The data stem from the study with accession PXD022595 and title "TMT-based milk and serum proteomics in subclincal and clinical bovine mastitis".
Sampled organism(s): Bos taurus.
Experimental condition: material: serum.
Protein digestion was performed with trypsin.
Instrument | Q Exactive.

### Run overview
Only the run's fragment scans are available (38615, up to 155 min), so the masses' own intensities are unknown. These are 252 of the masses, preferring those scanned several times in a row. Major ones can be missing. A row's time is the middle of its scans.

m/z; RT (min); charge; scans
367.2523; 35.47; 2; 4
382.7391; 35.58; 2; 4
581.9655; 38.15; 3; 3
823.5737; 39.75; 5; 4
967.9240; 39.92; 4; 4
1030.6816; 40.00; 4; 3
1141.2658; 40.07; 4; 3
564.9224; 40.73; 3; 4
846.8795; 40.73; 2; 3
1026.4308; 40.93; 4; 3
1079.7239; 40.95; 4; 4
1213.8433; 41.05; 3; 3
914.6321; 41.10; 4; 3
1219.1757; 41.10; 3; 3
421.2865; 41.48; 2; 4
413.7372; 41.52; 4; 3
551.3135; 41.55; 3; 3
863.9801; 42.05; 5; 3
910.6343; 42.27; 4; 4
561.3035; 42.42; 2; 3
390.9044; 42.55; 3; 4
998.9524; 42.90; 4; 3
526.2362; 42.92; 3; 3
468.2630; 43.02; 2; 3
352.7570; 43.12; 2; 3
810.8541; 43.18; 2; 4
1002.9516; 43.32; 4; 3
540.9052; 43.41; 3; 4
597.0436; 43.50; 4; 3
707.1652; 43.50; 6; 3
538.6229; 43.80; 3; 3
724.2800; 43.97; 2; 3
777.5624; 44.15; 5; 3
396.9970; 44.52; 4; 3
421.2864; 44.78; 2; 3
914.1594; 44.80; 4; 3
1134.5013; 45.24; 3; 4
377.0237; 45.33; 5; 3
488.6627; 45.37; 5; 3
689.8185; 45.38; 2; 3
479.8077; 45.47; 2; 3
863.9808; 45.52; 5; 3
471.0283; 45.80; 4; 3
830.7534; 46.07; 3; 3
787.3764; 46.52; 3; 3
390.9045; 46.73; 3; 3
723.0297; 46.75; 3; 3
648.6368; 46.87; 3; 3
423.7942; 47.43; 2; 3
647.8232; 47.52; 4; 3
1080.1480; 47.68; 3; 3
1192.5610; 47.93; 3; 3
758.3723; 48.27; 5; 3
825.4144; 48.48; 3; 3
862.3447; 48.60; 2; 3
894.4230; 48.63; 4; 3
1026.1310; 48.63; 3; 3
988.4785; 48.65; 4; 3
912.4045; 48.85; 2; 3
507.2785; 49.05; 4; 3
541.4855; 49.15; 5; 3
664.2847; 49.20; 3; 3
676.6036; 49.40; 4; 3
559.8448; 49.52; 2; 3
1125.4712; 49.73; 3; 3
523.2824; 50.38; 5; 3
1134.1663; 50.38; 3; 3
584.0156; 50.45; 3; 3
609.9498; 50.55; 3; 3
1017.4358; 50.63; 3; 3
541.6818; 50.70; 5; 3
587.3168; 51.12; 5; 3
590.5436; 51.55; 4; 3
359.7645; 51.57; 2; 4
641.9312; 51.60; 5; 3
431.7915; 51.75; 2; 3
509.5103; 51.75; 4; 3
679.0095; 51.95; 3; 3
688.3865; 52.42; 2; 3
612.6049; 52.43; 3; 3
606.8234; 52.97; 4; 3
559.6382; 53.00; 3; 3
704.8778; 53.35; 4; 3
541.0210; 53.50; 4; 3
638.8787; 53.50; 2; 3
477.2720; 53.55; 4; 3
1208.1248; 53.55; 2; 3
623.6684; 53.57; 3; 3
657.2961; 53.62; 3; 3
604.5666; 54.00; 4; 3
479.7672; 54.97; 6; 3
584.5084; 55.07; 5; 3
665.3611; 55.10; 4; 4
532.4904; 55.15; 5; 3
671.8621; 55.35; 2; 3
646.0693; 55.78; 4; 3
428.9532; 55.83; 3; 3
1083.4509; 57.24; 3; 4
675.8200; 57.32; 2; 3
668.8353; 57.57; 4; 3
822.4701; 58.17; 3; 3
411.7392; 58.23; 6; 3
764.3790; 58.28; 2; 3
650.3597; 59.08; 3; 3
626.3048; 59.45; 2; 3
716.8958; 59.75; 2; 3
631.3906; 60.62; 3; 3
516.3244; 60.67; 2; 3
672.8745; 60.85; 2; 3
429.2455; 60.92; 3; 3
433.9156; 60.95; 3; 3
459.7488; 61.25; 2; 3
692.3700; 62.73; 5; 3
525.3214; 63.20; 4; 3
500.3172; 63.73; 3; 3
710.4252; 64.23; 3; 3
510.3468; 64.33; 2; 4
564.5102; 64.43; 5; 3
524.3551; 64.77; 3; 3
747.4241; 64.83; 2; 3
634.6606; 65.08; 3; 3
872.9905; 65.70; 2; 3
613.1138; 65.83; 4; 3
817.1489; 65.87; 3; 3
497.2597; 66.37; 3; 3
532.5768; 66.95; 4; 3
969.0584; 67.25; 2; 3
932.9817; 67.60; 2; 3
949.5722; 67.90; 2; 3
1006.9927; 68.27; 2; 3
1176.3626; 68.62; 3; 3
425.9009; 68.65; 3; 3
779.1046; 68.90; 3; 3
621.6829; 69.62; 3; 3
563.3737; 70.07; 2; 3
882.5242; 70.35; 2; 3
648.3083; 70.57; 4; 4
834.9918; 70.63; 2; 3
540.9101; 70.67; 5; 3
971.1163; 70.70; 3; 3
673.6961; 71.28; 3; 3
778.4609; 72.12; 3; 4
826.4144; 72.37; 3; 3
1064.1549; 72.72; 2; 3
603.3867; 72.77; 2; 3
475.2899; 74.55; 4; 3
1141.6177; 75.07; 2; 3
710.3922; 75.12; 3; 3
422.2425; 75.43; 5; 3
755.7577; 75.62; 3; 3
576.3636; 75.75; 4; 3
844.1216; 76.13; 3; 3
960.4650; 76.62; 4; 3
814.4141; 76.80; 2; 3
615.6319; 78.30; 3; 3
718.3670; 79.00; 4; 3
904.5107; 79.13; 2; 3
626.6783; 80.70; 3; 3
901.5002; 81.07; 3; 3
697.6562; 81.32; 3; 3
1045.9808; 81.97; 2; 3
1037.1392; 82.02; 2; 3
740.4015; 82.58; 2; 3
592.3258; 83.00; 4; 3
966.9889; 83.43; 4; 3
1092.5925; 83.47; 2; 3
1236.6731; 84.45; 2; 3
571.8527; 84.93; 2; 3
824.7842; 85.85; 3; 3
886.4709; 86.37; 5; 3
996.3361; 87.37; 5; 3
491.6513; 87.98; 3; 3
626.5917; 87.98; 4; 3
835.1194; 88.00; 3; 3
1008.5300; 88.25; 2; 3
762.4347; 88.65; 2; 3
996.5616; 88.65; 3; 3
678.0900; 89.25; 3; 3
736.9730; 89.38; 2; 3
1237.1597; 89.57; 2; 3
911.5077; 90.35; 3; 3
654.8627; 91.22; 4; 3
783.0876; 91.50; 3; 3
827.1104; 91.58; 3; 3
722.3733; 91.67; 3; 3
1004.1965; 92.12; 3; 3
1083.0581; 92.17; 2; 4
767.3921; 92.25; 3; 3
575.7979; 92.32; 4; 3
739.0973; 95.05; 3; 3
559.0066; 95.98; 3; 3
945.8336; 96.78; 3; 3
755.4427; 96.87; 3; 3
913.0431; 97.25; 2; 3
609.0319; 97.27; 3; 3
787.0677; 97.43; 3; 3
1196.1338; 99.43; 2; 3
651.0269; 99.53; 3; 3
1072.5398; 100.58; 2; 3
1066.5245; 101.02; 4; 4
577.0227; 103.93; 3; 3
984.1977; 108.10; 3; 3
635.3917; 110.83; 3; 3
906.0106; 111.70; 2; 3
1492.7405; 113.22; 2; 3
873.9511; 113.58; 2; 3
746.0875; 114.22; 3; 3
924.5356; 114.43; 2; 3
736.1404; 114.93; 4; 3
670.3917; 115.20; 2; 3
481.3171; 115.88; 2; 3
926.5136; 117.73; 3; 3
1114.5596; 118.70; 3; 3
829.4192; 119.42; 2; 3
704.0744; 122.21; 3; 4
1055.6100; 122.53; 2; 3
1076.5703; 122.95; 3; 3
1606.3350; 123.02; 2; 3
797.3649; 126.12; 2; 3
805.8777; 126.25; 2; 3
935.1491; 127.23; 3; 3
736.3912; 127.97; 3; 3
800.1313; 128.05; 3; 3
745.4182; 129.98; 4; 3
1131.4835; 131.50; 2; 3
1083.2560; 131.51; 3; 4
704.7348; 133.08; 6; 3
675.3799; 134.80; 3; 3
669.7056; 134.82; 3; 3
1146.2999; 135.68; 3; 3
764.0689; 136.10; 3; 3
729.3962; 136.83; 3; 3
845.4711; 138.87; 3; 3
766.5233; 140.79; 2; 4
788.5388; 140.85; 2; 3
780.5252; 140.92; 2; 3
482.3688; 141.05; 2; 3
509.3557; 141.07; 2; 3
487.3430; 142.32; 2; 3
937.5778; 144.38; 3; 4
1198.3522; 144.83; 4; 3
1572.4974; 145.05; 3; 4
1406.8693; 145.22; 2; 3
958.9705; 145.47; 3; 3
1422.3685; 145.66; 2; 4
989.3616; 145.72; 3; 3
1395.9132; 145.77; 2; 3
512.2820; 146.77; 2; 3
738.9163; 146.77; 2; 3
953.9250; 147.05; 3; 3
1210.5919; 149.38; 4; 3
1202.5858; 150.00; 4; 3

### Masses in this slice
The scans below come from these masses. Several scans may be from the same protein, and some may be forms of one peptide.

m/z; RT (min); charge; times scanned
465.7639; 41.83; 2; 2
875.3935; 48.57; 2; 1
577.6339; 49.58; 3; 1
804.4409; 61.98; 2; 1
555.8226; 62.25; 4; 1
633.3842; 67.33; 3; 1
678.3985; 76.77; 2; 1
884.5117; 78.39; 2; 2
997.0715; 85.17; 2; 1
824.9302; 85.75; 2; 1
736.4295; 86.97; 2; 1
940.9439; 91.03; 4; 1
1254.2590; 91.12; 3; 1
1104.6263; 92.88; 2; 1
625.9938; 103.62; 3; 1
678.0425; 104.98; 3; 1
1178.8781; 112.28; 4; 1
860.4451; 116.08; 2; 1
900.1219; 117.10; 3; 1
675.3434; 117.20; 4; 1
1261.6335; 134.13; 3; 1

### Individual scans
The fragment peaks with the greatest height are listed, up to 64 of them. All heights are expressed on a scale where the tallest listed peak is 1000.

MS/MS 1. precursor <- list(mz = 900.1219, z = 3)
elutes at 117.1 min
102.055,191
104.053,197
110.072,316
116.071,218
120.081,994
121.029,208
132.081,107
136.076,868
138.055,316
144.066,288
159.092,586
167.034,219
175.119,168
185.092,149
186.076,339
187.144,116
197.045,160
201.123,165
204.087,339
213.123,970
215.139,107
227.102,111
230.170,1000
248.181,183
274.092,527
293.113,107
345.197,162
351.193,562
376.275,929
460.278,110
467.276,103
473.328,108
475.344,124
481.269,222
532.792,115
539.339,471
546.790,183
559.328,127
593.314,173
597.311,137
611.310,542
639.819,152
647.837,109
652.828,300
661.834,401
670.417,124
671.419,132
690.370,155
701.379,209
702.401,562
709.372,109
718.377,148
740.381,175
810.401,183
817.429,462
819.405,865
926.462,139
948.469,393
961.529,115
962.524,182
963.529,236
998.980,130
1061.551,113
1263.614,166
Candidate peptides:
1. (tmt)-AREDIFMETLSDIMDYYK(tmt)	0.99
Source protein: Zinc-alpha-2-glycoprotein (AZGP1, Q3ZCH5)
Ion assignments:
intact tag 230.170
immonium F 120.081
y1 376.275
immonium Y 136.076
b12²⁺ 819.405
y3 702.401
b4²⁺ 351.193
b8²⁺ 611.310
y2 539.339
y4 817.429
b9²⁺ 661.834
y5 948.469
b9-H2O²⁺ 652.828
b6²⁺ 481.269
b4 701.379
immonium M 104.053
immonium E 102.055
b7²⁺ 546.790
b12-H2O²⁺ 810.401
y8 1263.614
internal-LS 201.123
b10²⁺ 718.377
b15²⁺ 998.980
internal-TL-CO 187.144
b6 961.529
y6 1061.551
b10-H2O²⁺ 709.372
internal-TL 215.139

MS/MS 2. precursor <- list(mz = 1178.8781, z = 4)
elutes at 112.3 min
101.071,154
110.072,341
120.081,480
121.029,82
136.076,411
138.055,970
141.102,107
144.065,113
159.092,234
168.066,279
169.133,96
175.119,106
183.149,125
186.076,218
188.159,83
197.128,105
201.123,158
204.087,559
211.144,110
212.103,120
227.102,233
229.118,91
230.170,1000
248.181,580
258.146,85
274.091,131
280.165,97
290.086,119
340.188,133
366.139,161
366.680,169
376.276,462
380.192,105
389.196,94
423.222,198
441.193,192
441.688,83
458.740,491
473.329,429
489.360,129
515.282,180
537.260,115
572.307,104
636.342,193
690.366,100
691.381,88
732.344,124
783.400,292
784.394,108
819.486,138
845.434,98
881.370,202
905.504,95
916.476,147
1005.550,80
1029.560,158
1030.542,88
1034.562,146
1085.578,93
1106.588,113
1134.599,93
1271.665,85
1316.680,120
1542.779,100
Candidate peptides:
1. (tmt)-YSHDIALLELDEPLELNSYVTPIC(cam)IADRDYTNIFLK(tmt)	0.90
Source protein: Coagulation factor IX (F9, P00741)
Ion assignments:
intact tag 230.170
b6²⁺ 458.740
immonium F 120.081
y1 376.276
immonium Y 136.076
immonium H 110.072
b5²⁺ 423.222
b9²⁺ 636.342
b7²⁺ 515.282
b4²⁺ 366.680
b7 1029.560
b6 916.476
y15²⁺ 1034.562
internal-EPL 340.188
y2 489.360
b4 732.344
y20²⁺ 1316.680
b5 845.434
y17²⁺ 1134.599
y9-NH3²⁺ 691.381
b9 1271.665

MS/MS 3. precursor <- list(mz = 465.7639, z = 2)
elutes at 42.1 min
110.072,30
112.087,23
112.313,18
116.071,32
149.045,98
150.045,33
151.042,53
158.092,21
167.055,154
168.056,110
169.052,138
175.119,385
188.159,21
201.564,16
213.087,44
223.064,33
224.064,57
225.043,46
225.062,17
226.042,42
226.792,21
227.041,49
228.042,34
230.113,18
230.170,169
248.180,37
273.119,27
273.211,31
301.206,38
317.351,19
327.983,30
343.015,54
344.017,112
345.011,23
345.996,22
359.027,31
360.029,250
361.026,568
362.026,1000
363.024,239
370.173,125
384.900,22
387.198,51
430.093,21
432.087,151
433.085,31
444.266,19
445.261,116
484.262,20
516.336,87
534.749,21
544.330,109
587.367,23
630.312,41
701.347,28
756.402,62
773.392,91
Candidate peptides:
1. (tmt)-ASGVPDR	0.60
Source protein: IGL@ protein (IGL@, Q3T101), if the peptide is right
Ion assignments:
y1 175.119
intact tag 230.170
y3-NH3 370.173
b3 445.261
b4 544.330
a4 516.336
b6 756.402
y3 387.198
y6 630.312
b1 301.206
a1 273.211
y2-NH3 273.119
immonium R-NH3 112.087
y1-NH3 158.092

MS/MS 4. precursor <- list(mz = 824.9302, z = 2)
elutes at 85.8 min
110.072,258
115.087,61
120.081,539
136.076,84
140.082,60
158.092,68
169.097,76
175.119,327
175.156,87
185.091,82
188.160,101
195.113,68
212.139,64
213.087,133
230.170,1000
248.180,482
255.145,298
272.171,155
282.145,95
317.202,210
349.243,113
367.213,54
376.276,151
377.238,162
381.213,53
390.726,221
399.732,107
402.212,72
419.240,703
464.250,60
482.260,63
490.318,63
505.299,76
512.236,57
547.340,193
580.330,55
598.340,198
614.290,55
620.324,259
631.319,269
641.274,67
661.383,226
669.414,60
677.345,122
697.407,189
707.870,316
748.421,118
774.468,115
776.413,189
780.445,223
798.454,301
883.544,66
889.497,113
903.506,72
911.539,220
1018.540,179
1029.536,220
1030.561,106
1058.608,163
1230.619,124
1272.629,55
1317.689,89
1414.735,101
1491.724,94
Candidate peptides:
1. (tmt)-FQDGVLEPDFPR	0.99
Source protein: Vitronectin (VTN, Q3ZBS7)
Ion assignments:
intact tag 230.170
y3 419.240
immonium F 120.081
y1 175.119
y2-NH3 255.145
y5 631.319
b3 620.324
y9 1029.536
b5 776.413
b7 1018.540
b1 377.238
y2 272.171
b9 1230.619
b4 677.345
a5 748.421
a1 349.243
b6 889.497
b2 505.299
y3-NH3 402.212
y1-NH3 158.092
y5-NH3 614.290
y11 1272.629
Probable second peptide in the scan: (tmt)-SPPSVTLFPPSTEELNGNK(tmt), 3+, precursor 824.78. Ions: y1 376.276, y2 490.318, y3 547.340, b4 598.340, y4 661.383, b5 697.407, y5 774.468, b6 798.454, y6 903.506, b7 911.539, b8 1058.608, y10 1317.689, y11 1414.735

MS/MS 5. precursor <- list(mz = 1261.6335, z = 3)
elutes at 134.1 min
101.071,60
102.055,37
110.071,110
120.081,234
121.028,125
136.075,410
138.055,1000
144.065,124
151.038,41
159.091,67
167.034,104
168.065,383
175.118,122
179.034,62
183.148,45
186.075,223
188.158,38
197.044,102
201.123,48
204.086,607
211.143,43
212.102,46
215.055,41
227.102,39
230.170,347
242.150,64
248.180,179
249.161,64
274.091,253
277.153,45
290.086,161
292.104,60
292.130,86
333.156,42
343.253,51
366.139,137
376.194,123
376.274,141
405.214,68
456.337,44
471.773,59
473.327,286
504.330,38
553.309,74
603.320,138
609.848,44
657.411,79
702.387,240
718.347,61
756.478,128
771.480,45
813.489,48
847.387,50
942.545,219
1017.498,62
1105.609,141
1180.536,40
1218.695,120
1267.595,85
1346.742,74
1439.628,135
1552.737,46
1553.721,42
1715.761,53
Candidate peptides:
1. (tmt)-IISNVGEYLQGFLYQIYLGDSYGLEDQVSNR	0.90
Source protein: Serum amyloid A-4 protein (SAA4, Q32L76)
Ion assignments:
immonium Y 136.075
intact tag 230.170
immonium F 120.081
b7 942.545
b8 1105.609
y5 603.320
y13 1439.628
b5 756.478
y3 376.194
y1 175.118
b9 1218.695
y11 1267.595
b4 657.411
b10 1346.742
internal-YLQ 405.214
y9 1017.498
y6 718.347
immonium Q 101.071
y15 1715.761
b1 343.253
y7 847.387
b6 813.489
y14 1552.737
b2 456.337
internal-QGF 333.156
y10 1180.536
immonium E 102.055

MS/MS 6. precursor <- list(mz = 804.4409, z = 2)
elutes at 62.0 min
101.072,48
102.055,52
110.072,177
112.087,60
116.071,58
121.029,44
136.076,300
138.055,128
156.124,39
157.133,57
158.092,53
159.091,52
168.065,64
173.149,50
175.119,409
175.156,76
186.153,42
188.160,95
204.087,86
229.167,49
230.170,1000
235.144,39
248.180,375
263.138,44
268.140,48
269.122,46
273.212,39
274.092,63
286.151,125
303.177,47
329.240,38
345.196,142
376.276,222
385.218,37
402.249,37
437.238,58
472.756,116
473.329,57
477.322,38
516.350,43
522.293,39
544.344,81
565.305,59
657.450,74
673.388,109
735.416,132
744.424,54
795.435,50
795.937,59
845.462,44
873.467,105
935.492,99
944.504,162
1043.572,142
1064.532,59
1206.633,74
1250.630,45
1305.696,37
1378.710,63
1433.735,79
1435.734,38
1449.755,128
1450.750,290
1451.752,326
Candidate peptides:
1. (tmt)-KWEAEAVYVQR	0.75
2. K(tmt)WEAEAVYVQR	0.25
The fragments leave the site open.
Source protein: Zinc-alpha-2-glycoprotein (AZGP1, Q3ZCH5)
Ion assignments under the best match:
intact tag 230.170
y1 175.119
immonium Y 136.076
b6 944.504
b7 1043.572
y6 735.416
y2-NH3 286.151
b6²⁺ 472.756
b3 673.388
b5 873.467
y8 935.492
b2 544.344
b8 1206.633
immonium R-NH3 112.087
y4 565.305
y9 1064.532
prec-NH3²⁺ 795.937
b5²⁺ 437.238
b4 744.424
y1-NH3 158.092
immonium W 159.091
immonium E 102.055
prec-H2O²⁺ 795.435
immonium Q 101.072
y2 303.177
y10 1250.630
a2 516.350
b7²⁺ 522.293
y3 402.249
b9 1305.696
y3-NH3 385.218

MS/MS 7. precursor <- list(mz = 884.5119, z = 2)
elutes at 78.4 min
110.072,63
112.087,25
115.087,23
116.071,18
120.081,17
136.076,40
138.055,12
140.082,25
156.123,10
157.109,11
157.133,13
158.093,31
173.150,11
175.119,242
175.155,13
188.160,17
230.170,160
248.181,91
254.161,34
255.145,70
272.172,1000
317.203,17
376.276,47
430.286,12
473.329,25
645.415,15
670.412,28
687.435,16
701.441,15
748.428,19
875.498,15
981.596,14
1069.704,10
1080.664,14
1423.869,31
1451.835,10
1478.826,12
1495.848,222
Candidate peptides:
1. (tmt)-SLTRPLTVPWDPR picked at isotope +1	0.90
Source protein: Zinc-alpha-2-glycoprotein (AZGP1, Q3ZCH5)
Ion assignments:
y2 272.172
y1 175.119
b11 1495.848
intact tag 230.170
y2-NH3 255.145
y2-H2O 254.161
y1-NH3 158.093
b4-NH3 670.412
immonium R-NH3 112.087
b11²⁺ 748.428
b1 317.203
b4 687.435
prec-NH3²⁺ 875.498
b8-NH3 1080.664
b7-NH3 981.596
b2 430.286
b11-NH3 1478.826
y1-H2O 157.109

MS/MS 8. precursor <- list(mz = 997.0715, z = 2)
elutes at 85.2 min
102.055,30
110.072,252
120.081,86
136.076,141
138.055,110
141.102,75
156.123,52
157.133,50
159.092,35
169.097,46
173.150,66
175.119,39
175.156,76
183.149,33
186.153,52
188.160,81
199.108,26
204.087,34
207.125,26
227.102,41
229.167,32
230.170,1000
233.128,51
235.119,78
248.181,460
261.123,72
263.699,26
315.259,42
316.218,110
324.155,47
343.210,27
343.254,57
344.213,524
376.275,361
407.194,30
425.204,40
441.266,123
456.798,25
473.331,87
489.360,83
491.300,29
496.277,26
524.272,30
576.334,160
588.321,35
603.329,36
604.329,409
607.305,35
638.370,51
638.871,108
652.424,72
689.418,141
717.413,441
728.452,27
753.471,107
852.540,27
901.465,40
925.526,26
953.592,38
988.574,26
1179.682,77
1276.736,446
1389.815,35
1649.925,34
Candidate peptides:
1. (tmt)-NPYLPPETVTYLK(tmt)	0.99
Source protein: Apolipoprotein D (APOD, Q32KY0)
Ion assignments:
intact tag 230.170
b1 344.213
y9 1276.736
b4 717.413
b3 604.329
y1 376.275
a3 576.334
a4 689.418
immonium Y 136.076
b2 441.266
a1 316.218
y9²⁺ 638.871
y4 753.471
y2 489.360
y8 1179.682
y3 652.424
internal-PY 261.123
internal-PY-CO 233.128
internal-PPE 324.155
internal-PE 227.102
internal-PPET 425.204
y6 953.592
y10 1389.815
y12 1649.925
internal-PPETV 524.272
immonium E 102.055
y5 852.540
internal-PE-CO 199.108

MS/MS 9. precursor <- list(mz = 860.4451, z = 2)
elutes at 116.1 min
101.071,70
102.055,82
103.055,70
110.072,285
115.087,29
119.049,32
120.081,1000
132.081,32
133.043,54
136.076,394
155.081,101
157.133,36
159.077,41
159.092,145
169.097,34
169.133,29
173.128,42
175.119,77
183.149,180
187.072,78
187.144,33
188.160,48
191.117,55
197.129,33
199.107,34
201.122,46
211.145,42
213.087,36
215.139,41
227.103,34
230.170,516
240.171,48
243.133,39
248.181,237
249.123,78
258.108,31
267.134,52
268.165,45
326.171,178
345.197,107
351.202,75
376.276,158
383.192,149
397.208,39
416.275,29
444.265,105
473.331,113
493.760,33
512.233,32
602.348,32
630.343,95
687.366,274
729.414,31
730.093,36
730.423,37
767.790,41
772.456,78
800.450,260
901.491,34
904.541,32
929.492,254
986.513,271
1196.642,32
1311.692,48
Candidate peptides:
1. (tmt)-DVWGIEGPIDAAFT	0.99
Source protein: Vitronectin (VTN, Q3ZBS7)
Ion assignments:
immonium F 120.081
intact tag 230.170
b4 687.366
b7 986.513
b5 800.450
b6 929.492
internal-PI-CO 183.149
internal-PID 326.171
internal-GPID 383.192
immonium W 159.092
b1 345.197
b2 444.265
internal-GP 155.081
b3 630.343
y1-H2O 102.055
internal-EG 187.072
a5 772.456
y2-H2O 249.123
y2 267.134
internal-GPI 268.165
internal-PI 211.145
internal-IE-CO 215.139
internal-EG-CO 159.077
internal-IEGP 397.208
internal-IE 243.133
b9 1196.642
a3 602.348
internal-DAA 258.108
a2 416.275

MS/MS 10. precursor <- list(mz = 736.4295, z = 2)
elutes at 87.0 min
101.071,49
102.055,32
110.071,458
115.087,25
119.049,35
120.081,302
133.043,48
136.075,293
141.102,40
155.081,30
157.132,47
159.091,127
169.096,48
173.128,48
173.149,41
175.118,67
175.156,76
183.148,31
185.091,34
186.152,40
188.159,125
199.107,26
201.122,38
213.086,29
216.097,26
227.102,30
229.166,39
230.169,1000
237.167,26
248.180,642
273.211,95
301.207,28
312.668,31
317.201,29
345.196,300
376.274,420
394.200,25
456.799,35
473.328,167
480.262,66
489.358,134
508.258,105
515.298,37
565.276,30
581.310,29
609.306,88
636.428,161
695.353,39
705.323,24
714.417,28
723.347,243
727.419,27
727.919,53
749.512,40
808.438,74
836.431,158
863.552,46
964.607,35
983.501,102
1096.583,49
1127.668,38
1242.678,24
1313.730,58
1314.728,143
Candidate peptides:
1. (tmt)-DYTNIFLK(tmt)	0.99
Source protein: Coagulation factor IX (F9, P00741)
Ion assignments:
intact tag 230.169
y1 376.274
immonium F 120.081
b1 345.196
immonium Y 136.075
b4 723.347
y3 636.428
b5 836.431
y2 489.358
b2 508.258
b6 983.501
b3 609.306
a5 808.438
a2 480.262
prec-NH3²⁺ 727.919
b7 1096.583
y5 863.552
y4 749.512
a4 695.353
y7 1127.668
y6 964.607
a1 317.201
a3 581.310
prec-H2O²⁺ 727.419

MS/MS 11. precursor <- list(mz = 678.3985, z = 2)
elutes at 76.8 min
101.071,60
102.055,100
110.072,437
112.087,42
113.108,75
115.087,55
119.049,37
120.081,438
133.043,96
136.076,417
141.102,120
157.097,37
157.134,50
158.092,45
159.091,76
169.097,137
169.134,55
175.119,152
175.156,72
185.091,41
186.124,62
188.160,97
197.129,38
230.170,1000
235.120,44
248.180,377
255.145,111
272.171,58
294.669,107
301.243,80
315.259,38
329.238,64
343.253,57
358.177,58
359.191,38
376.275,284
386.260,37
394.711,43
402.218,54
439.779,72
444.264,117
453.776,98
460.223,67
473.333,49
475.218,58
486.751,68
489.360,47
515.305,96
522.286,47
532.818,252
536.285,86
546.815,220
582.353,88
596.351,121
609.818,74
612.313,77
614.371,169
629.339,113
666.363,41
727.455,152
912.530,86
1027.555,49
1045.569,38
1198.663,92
Candidate peptides:
1. (tmt)-VDAVIPPYPR	0.99
Source protein: Vitronectin (VTN, Q3ZBS7)
Ion assignments:
intact tag 230.170
immonium Y 136.076
b4 614.371
y1 175.119
b5 727.455
b2 444.264
y5 629.339
y2-NH3 255.145
b3 515.305
y8 912.530
a1 301.243
y5-NH3 612.313
b1 329.238
y2 272.171
internal-PPY 358.177
y9 1027.555
y1-NH3 158.092
immonium R-NH3 112.087

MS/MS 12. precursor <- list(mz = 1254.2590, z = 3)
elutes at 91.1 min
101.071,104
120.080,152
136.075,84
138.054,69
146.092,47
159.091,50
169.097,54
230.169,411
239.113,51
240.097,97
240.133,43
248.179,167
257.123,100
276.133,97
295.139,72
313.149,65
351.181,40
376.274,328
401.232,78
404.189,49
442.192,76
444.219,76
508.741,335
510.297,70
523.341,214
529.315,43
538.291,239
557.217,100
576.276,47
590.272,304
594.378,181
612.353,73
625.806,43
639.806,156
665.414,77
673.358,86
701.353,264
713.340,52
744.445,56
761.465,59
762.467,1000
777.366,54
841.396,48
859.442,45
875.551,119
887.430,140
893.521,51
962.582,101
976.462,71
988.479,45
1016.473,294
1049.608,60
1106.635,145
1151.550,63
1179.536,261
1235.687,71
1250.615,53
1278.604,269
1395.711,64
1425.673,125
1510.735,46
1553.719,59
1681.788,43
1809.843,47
Candidate peptides:
1. (tmt)-GNHYWEYVFQQQPSQEDC(cam)EGSSLPAAFK(tmt)	0.99
Source protein: Vitronectin (VTN, Q3ZBS7)
Ion assignments:
y5 762.467
intact tag 230.169
b6²⁺ 508.741
y1 376.274
b7²⁺ 590.272
b6 1016.473
b8 1278.604
b4 701.353
b7 1179.536
b3 538.291
y2 523.341
y3 594.378
b8²⁺ 639.806
immonium F 120.080
y9 1106.635
b5 887.430
b9 1425.673
y6 875.551
immonium Q 101.071
y7 962.582
internal-QQ 257.123
internal-PSQED 557.217
internal-FQ 276.133
a4 673.358
immonium Y 136.075
b2 401.232
y4 665.414
b5²⁺ 444.219
internal-PSQE 442.192
internal-QPS-H2O 295.139
y10 1235.687
y16²⁺ 976.462
a3 510.297
internal-QPS 313.149
y11 1395.711
y8 1049.608
b10 1553.719
internal-PA 169.097
b10²⁺ 777.366
a8 1250.615
b9²⁺ 713.340
immonium W 159.091
internal-FQQ 404.189
b11²⁺ 841.396
b12 1809.843
y12 1510.735
a6 988.479
a5 859.442
b11 1681.788
internal-PAA 240.133
b4²⁺ 351.181

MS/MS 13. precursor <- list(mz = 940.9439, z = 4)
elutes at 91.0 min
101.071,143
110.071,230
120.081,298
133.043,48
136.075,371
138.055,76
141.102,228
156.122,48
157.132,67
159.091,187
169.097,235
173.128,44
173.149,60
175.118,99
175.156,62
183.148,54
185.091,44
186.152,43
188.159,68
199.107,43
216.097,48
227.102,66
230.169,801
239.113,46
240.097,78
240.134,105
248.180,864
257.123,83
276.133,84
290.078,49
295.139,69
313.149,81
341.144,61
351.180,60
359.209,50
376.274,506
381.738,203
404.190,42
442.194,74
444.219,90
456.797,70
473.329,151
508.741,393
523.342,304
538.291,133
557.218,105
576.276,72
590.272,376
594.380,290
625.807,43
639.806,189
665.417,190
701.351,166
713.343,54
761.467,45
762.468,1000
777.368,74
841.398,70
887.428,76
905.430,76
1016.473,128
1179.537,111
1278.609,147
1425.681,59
The same neutral mass as scan 12, at another charge and at about the same time. Recurring here: that scan's b9²⁺, b10²⁺, b11²⁺, y1, y2, y3, y4 and y5.
Candidate peptides:
1. (tmt)-GNHYWEYVFQQQPSQEDC(cam)EGSSLPAAFK(tmt)	0.90
Source protein: Vitronectin (VTN, Q3ZBS7)
Ion assignments:
y5 762.468
intact tag 230.169
y1 376.274
b6²⁺ 508.741
b7²⁺ 590.272
immonium Y 136.075
y2 523.342
immonium F 120.081
y3 594.380
internal-PA 169.097
immonium H 110.071
internal-PA-CO 141.102
y5²⁺ 381.738
y4 665.417
b8²⁺ 639.806
immonium W 159.091
b4 701.351
b8 1278.609
immonium Q 101.071
b3 538.291
b6 1016.473
b7 1179.537
internal-PSQED 557.218
internal-PAA 240.134
b5²⁺ 444.219
internal-FQ 276.133
internal-QQ 257.123
internal-QPS 313.149
b12²⁺ 905.430
b5 887.428
b10²⁺ 777.368
internal-PSQE 442.194
b11²⁺ 841.398
internal-QPS-H2O 295.139
b4²⁺ 351.180
b9 1425.681
b9²⁺ 713.343
internal-C(cam)E 290.078
immonium C(cam) 133.043
internal-SQ 216.097
internal-PS 185.091
internal-FQQ 404.190

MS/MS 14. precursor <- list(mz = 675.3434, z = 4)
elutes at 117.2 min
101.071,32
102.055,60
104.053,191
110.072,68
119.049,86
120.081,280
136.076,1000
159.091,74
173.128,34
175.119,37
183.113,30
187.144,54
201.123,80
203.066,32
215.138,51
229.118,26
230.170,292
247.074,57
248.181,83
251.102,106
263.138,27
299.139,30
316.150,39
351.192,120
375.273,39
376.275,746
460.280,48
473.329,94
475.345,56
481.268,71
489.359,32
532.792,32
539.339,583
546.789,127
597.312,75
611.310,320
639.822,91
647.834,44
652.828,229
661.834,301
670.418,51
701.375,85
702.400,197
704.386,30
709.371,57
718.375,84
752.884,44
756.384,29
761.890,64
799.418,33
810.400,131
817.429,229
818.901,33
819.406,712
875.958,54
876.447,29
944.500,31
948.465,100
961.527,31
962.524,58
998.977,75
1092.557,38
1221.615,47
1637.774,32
Same neutral mass as scan 1, in a different charge state and at about the same time. Shared peaks include that scan's b10²⁺, b12²⁺, b15²⁺, y1, y2, y3, y4 and y5.
Candidate peptides:
1. (tmt)-AREDIFMETLSDIMDYYK(tmt)	0.99
Source protein: Zinc-alpha-2-glycoprotein (AZGP1, Q3ZCH5)
Ion assignments:
immonium Y 136.076
y1 376.275
b12²⁺ 819.406
y2 539.339
b8²⁺ 611.310
b9²⁺ 661.834
intact tag 230.170
immonium F 120.081
y4 817.429
b9-H2O²⁺ 652.828
y3 702.400
immonium M 104.053
b12-H2O²⁺ 810.400
b7²⁺ 546.789
b4²⁺ 351.192
y5 948.465
b4 701.375
b10²⁺ 718.375
internal-LS 201.123
b15²⁺ 998.977
b6²⁺ 481.268
b11²⁺ 761.890
immonium E 102.055
internal-MD 247.074
b10-H2O²⁺ 709.371
internal-TL-CO 187.144
internal-TL 215.138
b8 1221.615
b11-H2O²⁺ 752.884
internal-LSD 316.150
internal-LS-CO 173.128
y4-H2O 799.418
internal-SD 203.066
b6 961.527
b6-NH3 944.500
internal-LS-H2O 183.113
internal-DI 229.118

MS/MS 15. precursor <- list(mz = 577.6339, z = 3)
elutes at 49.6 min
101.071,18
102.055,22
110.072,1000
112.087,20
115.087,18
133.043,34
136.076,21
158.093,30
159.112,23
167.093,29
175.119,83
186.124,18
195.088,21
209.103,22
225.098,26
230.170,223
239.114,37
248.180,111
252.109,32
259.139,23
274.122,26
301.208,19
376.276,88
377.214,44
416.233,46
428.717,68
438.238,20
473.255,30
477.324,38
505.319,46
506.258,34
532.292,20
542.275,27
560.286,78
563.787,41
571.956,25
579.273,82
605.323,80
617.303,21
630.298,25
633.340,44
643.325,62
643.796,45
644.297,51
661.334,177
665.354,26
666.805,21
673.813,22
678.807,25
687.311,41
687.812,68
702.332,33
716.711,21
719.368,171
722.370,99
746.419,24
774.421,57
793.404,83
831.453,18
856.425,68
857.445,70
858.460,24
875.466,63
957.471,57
Candidate peptides:
1. (tmt)-ADGSTITHNVETTR	0.75
Ion assignments:
immonium H 110.072
intact tag 230.170
b5 661.334
y6 719.368
y1 175.119
y5 605.323
b4 560.286
y7²⁺ 428.717
y7 856.425
b7 875.466
b5-H2O 643.325
b6 774.421
y8 957.471
b2 416.233
a5 633.340
y3 377.214
b9²⁺ 563.787
internal-TH 239.114
y4 506.258
internal-HN 252.109
y1-NH3 158.093
b3 473.255
b4-H2O 542.275
prec-NH3³⁺ 571.956
a6 746.419
y2-NH3 259.139
immonium E 102.055
immonium R-NH3 112.087
a4 532.292
b1 301.208

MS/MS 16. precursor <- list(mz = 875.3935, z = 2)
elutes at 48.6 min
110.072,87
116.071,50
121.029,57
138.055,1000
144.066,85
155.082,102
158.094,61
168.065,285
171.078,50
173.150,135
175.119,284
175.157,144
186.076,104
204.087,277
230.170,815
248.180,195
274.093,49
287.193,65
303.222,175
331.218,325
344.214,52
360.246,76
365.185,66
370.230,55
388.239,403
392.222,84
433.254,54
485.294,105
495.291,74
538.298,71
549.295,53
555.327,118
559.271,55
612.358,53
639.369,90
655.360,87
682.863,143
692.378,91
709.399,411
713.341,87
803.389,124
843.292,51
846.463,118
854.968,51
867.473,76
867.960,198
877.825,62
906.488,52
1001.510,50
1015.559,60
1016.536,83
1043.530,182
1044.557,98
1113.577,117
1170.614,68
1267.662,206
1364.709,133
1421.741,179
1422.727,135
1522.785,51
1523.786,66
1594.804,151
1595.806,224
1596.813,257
Candidate peptides: unassigned

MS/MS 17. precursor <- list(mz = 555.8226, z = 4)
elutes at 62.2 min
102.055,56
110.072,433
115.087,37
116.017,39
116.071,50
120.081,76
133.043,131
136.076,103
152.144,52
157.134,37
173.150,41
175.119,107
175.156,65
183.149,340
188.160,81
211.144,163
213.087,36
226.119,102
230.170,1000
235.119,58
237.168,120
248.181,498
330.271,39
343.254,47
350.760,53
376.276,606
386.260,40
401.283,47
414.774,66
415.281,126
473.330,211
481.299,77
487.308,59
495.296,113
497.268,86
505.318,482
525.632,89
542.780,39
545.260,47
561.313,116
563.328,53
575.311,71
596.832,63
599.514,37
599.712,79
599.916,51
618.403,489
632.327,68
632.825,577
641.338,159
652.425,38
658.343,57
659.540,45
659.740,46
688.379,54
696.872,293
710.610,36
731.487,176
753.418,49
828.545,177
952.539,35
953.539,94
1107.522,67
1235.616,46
Candidate peptides: none found

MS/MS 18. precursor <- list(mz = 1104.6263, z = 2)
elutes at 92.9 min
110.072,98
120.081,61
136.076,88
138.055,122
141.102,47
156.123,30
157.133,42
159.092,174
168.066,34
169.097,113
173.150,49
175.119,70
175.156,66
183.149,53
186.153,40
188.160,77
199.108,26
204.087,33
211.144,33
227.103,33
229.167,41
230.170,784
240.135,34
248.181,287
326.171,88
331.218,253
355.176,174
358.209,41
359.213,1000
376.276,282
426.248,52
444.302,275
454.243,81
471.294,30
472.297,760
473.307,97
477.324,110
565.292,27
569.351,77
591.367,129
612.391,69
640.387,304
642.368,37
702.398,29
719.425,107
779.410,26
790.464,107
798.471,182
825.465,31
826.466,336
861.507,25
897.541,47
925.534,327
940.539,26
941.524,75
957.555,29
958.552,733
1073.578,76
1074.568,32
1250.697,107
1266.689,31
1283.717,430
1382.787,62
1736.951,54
Candidate peptides:
1. (tmt)-EIPAWVPLDPAAQNTK(tmt)	0.99
Source protein: Zinc-alpha-2-glycoprotein (AZGP1, Q3ZCH5)
Ion assignments:
b1 359.213
intact tag 230.170
b2 472.297
y7 958.552
y10 1283.717
b5 826.466
b6 925.534
b4 640.387
y1 376.276
a2 444.302
a1 331.218
a5 798.471
immonium W 159.092
internal-PAW 355.176
y3 591.367
internal-PA 169.097
y2 477.324
y4 719.425
y5 790.464
b9 1250.697
internal-PLD 326.171
internal-PAWV 454.243
b3 569.351
y8 1073.578
y7-NH3 941.524
a4 612.391
y11 1382.787
y14 1736.951
internal-IP-CO 183.149
internal-PA-CO 141.102
a6 897.541
y10²⁺ 642.368
internal-PAA 240.135
internal-IP 211.144
y10-NH3 1266.689
y4-NH3 702.398
y7-H2O 940.539
y6 861.507

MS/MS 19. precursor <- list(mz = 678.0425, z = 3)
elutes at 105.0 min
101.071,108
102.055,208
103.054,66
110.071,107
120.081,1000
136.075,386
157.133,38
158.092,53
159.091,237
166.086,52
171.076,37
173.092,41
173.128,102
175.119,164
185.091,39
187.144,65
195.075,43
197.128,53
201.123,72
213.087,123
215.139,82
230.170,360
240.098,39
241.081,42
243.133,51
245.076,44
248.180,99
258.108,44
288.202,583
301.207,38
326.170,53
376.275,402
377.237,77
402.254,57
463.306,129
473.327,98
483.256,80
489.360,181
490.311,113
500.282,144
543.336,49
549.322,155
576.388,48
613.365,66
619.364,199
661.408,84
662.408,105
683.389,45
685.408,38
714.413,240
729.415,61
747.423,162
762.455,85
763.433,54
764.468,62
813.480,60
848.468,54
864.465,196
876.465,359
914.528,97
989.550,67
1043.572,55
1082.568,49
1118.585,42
Candidate peptides:
1. (tmt)-FLEQELETVTIPDLR	0.99
Source protein: Phospholipid transfer protein (PLTP, Q58DL9)
Ion assignments:
immonium F 120.081
y2 288.202
intact tag 230.170
b5 876.465
y6 714.413
immonium E 102.055
b3 619.364
y1 175.119
b4 747.423
y4 500.282
internal-PD 213.087
immonium Q 101.071
internal-TV-CO 173.128
y8 914.528
internal-TI 215.139
y4-NH3 483.256
b1 377.237
internal-TV 201.123
b6 989.550
y5 613.365
internal-TI-CO 187.144
b4-H2O 729.415
y7 813.480
y9 1043.572
a5 848.468
internal-IPD 326.170
y1-NH3 158.092
internal-TI-H2O 197.128
internal-LE 243.133
internal-EQ 258.108
b7 1118.585
internal-EQ-H2O 240.098
internal-PD-CO 185.091

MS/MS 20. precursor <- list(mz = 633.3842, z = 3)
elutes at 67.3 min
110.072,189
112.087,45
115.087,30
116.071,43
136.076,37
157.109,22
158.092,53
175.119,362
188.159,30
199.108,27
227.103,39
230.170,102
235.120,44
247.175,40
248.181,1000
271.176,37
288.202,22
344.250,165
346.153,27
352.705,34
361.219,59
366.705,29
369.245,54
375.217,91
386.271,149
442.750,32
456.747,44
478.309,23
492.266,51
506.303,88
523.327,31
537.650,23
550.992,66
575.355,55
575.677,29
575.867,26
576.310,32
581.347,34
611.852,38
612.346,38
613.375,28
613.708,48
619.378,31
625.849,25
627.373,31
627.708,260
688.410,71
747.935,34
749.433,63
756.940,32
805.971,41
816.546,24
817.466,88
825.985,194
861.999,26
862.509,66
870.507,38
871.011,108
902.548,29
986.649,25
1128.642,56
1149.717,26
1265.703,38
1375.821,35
Candidate peptides: unassigned

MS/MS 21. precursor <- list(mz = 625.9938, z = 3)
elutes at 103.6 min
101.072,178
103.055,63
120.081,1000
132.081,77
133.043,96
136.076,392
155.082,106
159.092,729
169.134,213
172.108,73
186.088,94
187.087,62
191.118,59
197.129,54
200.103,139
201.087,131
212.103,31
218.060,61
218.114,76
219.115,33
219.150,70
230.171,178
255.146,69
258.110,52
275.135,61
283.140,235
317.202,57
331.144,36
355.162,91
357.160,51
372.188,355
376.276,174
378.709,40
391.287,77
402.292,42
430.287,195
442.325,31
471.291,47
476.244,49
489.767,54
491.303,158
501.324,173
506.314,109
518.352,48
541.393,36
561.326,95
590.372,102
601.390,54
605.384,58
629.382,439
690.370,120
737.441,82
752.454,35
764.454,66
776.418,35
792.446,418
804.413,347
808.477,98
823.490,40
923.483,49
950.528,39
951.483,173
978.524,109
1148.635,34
Candidate peptides:
1. (tmt)-SIAQYWLGC(cam)PVPGQA	0.99
Source protein: Vitronectin (VTN, Q3ZBS7)
Ion assignments:
immonium W 159.092
b4 629.382
b5 792.446
immonium Y 136.076
y4 372.188
internal-PGQ 283.140
b2 430.287
intact tag 230.171
immonium Q 101.072
b3 501.324
y2-H2O 200.103
y2-NH3 201.087
b6 978.524
immonium C(cam) 133.043
y4-NH3 355.162
y2 218.114
a5 764.454
y3 275.135
b1 317.202
a4 601.390
y3-NH3 258.110
internal-C(cam)PV 357.160
a2 402.292
a6 950.528
internal-LGC(cam) 331.144
b8 1148.635

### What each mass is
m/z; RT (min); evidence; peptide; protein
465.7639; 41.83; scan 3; (tmt)-ASGVPDR (uncertain); IGL@, if the peptide is right
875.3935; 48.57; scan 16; no label; -
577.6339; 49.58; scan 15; (tmt)-ADGSTITHNVETTR (uncertain); -
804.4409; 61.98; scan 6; (tmt)-KWEAEAVYVQR (site uncertain); AZGP1
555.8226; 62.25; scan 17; no label; -
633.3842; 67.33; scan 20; no label; -
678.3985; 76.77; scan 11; (tmt)-VDAVIPPYPR; VTN
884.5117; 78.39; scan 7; (tmt)-SLTRPLTVPWDPR picked at isotope +1; AZGP1
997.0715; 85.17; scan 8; (tmt)-NPYLPPETVTYLK(tmt); APOD
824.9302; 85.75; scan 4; (tmt)-FQDGVLEPDFPR; VTN
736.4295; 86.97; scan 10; (tmt)-DYTNIFLK(tmt); F9
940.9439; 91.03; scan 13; (tmt)-GNHYWEYVFQQQPSQEDC(cam)EGSSLPAAFK(tmt); VTN
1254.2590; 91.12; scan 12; (tmt)-GNHYWEYVFQQQPSQEDC(cam)EGSSLPAAFK(tmt); VTN
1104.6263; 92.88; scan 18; (tmt)-EIPAWVPLDPAAQNTK(tmt); AZGP1
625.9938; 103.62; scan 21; (tmt)-SIAQYWLGC(cam)PVPGQA; VTN
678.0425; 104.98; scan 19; (tmt)-FLEQELETVTIPDLR; PLTP
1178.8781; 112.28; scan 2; (tmt)-YSHDIALLELDEPLELNSYVTPIC(cam)IADRDYTNIFLK(tmt); F9
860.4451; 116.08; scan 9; (tmt)-DVWGIEGPIDAAFT; VTN
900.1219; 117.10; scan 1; (tmt)-AREDIFMETLSDIMDYYK(tmt); AZGP1
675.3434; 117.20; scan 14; (tmt)-AREDIFMETLSDIMDYYK(tmt); AZGP1
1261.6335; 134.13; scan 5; (tmt)-IISNVGEYLQGFLYQIYLGDSYGLEDQVSNR; SAA4

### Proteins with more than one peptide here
- Scans 1, 6, 7, 14 and 18: 4 peptides of Zinc-alpha-2-glycoprotein (AZGP1, Q3ZCH5). These scans cover residues 89-106, 147-162, 164-174 and 283-295 of its 299 residues.
- Scans 2 and 10: 2 peptides of Coagulation factor IX (F9, P00741). These scans cover residues 313-348 of its 462 residues.
- Scans 4, 9, 11, 12, 13 and 21: 5 peptides of Vitronectin (VTN, Q3ZBS7). These scans cover residues 194-207, 226-237, 272-299 and 452-476 of its 476 residues.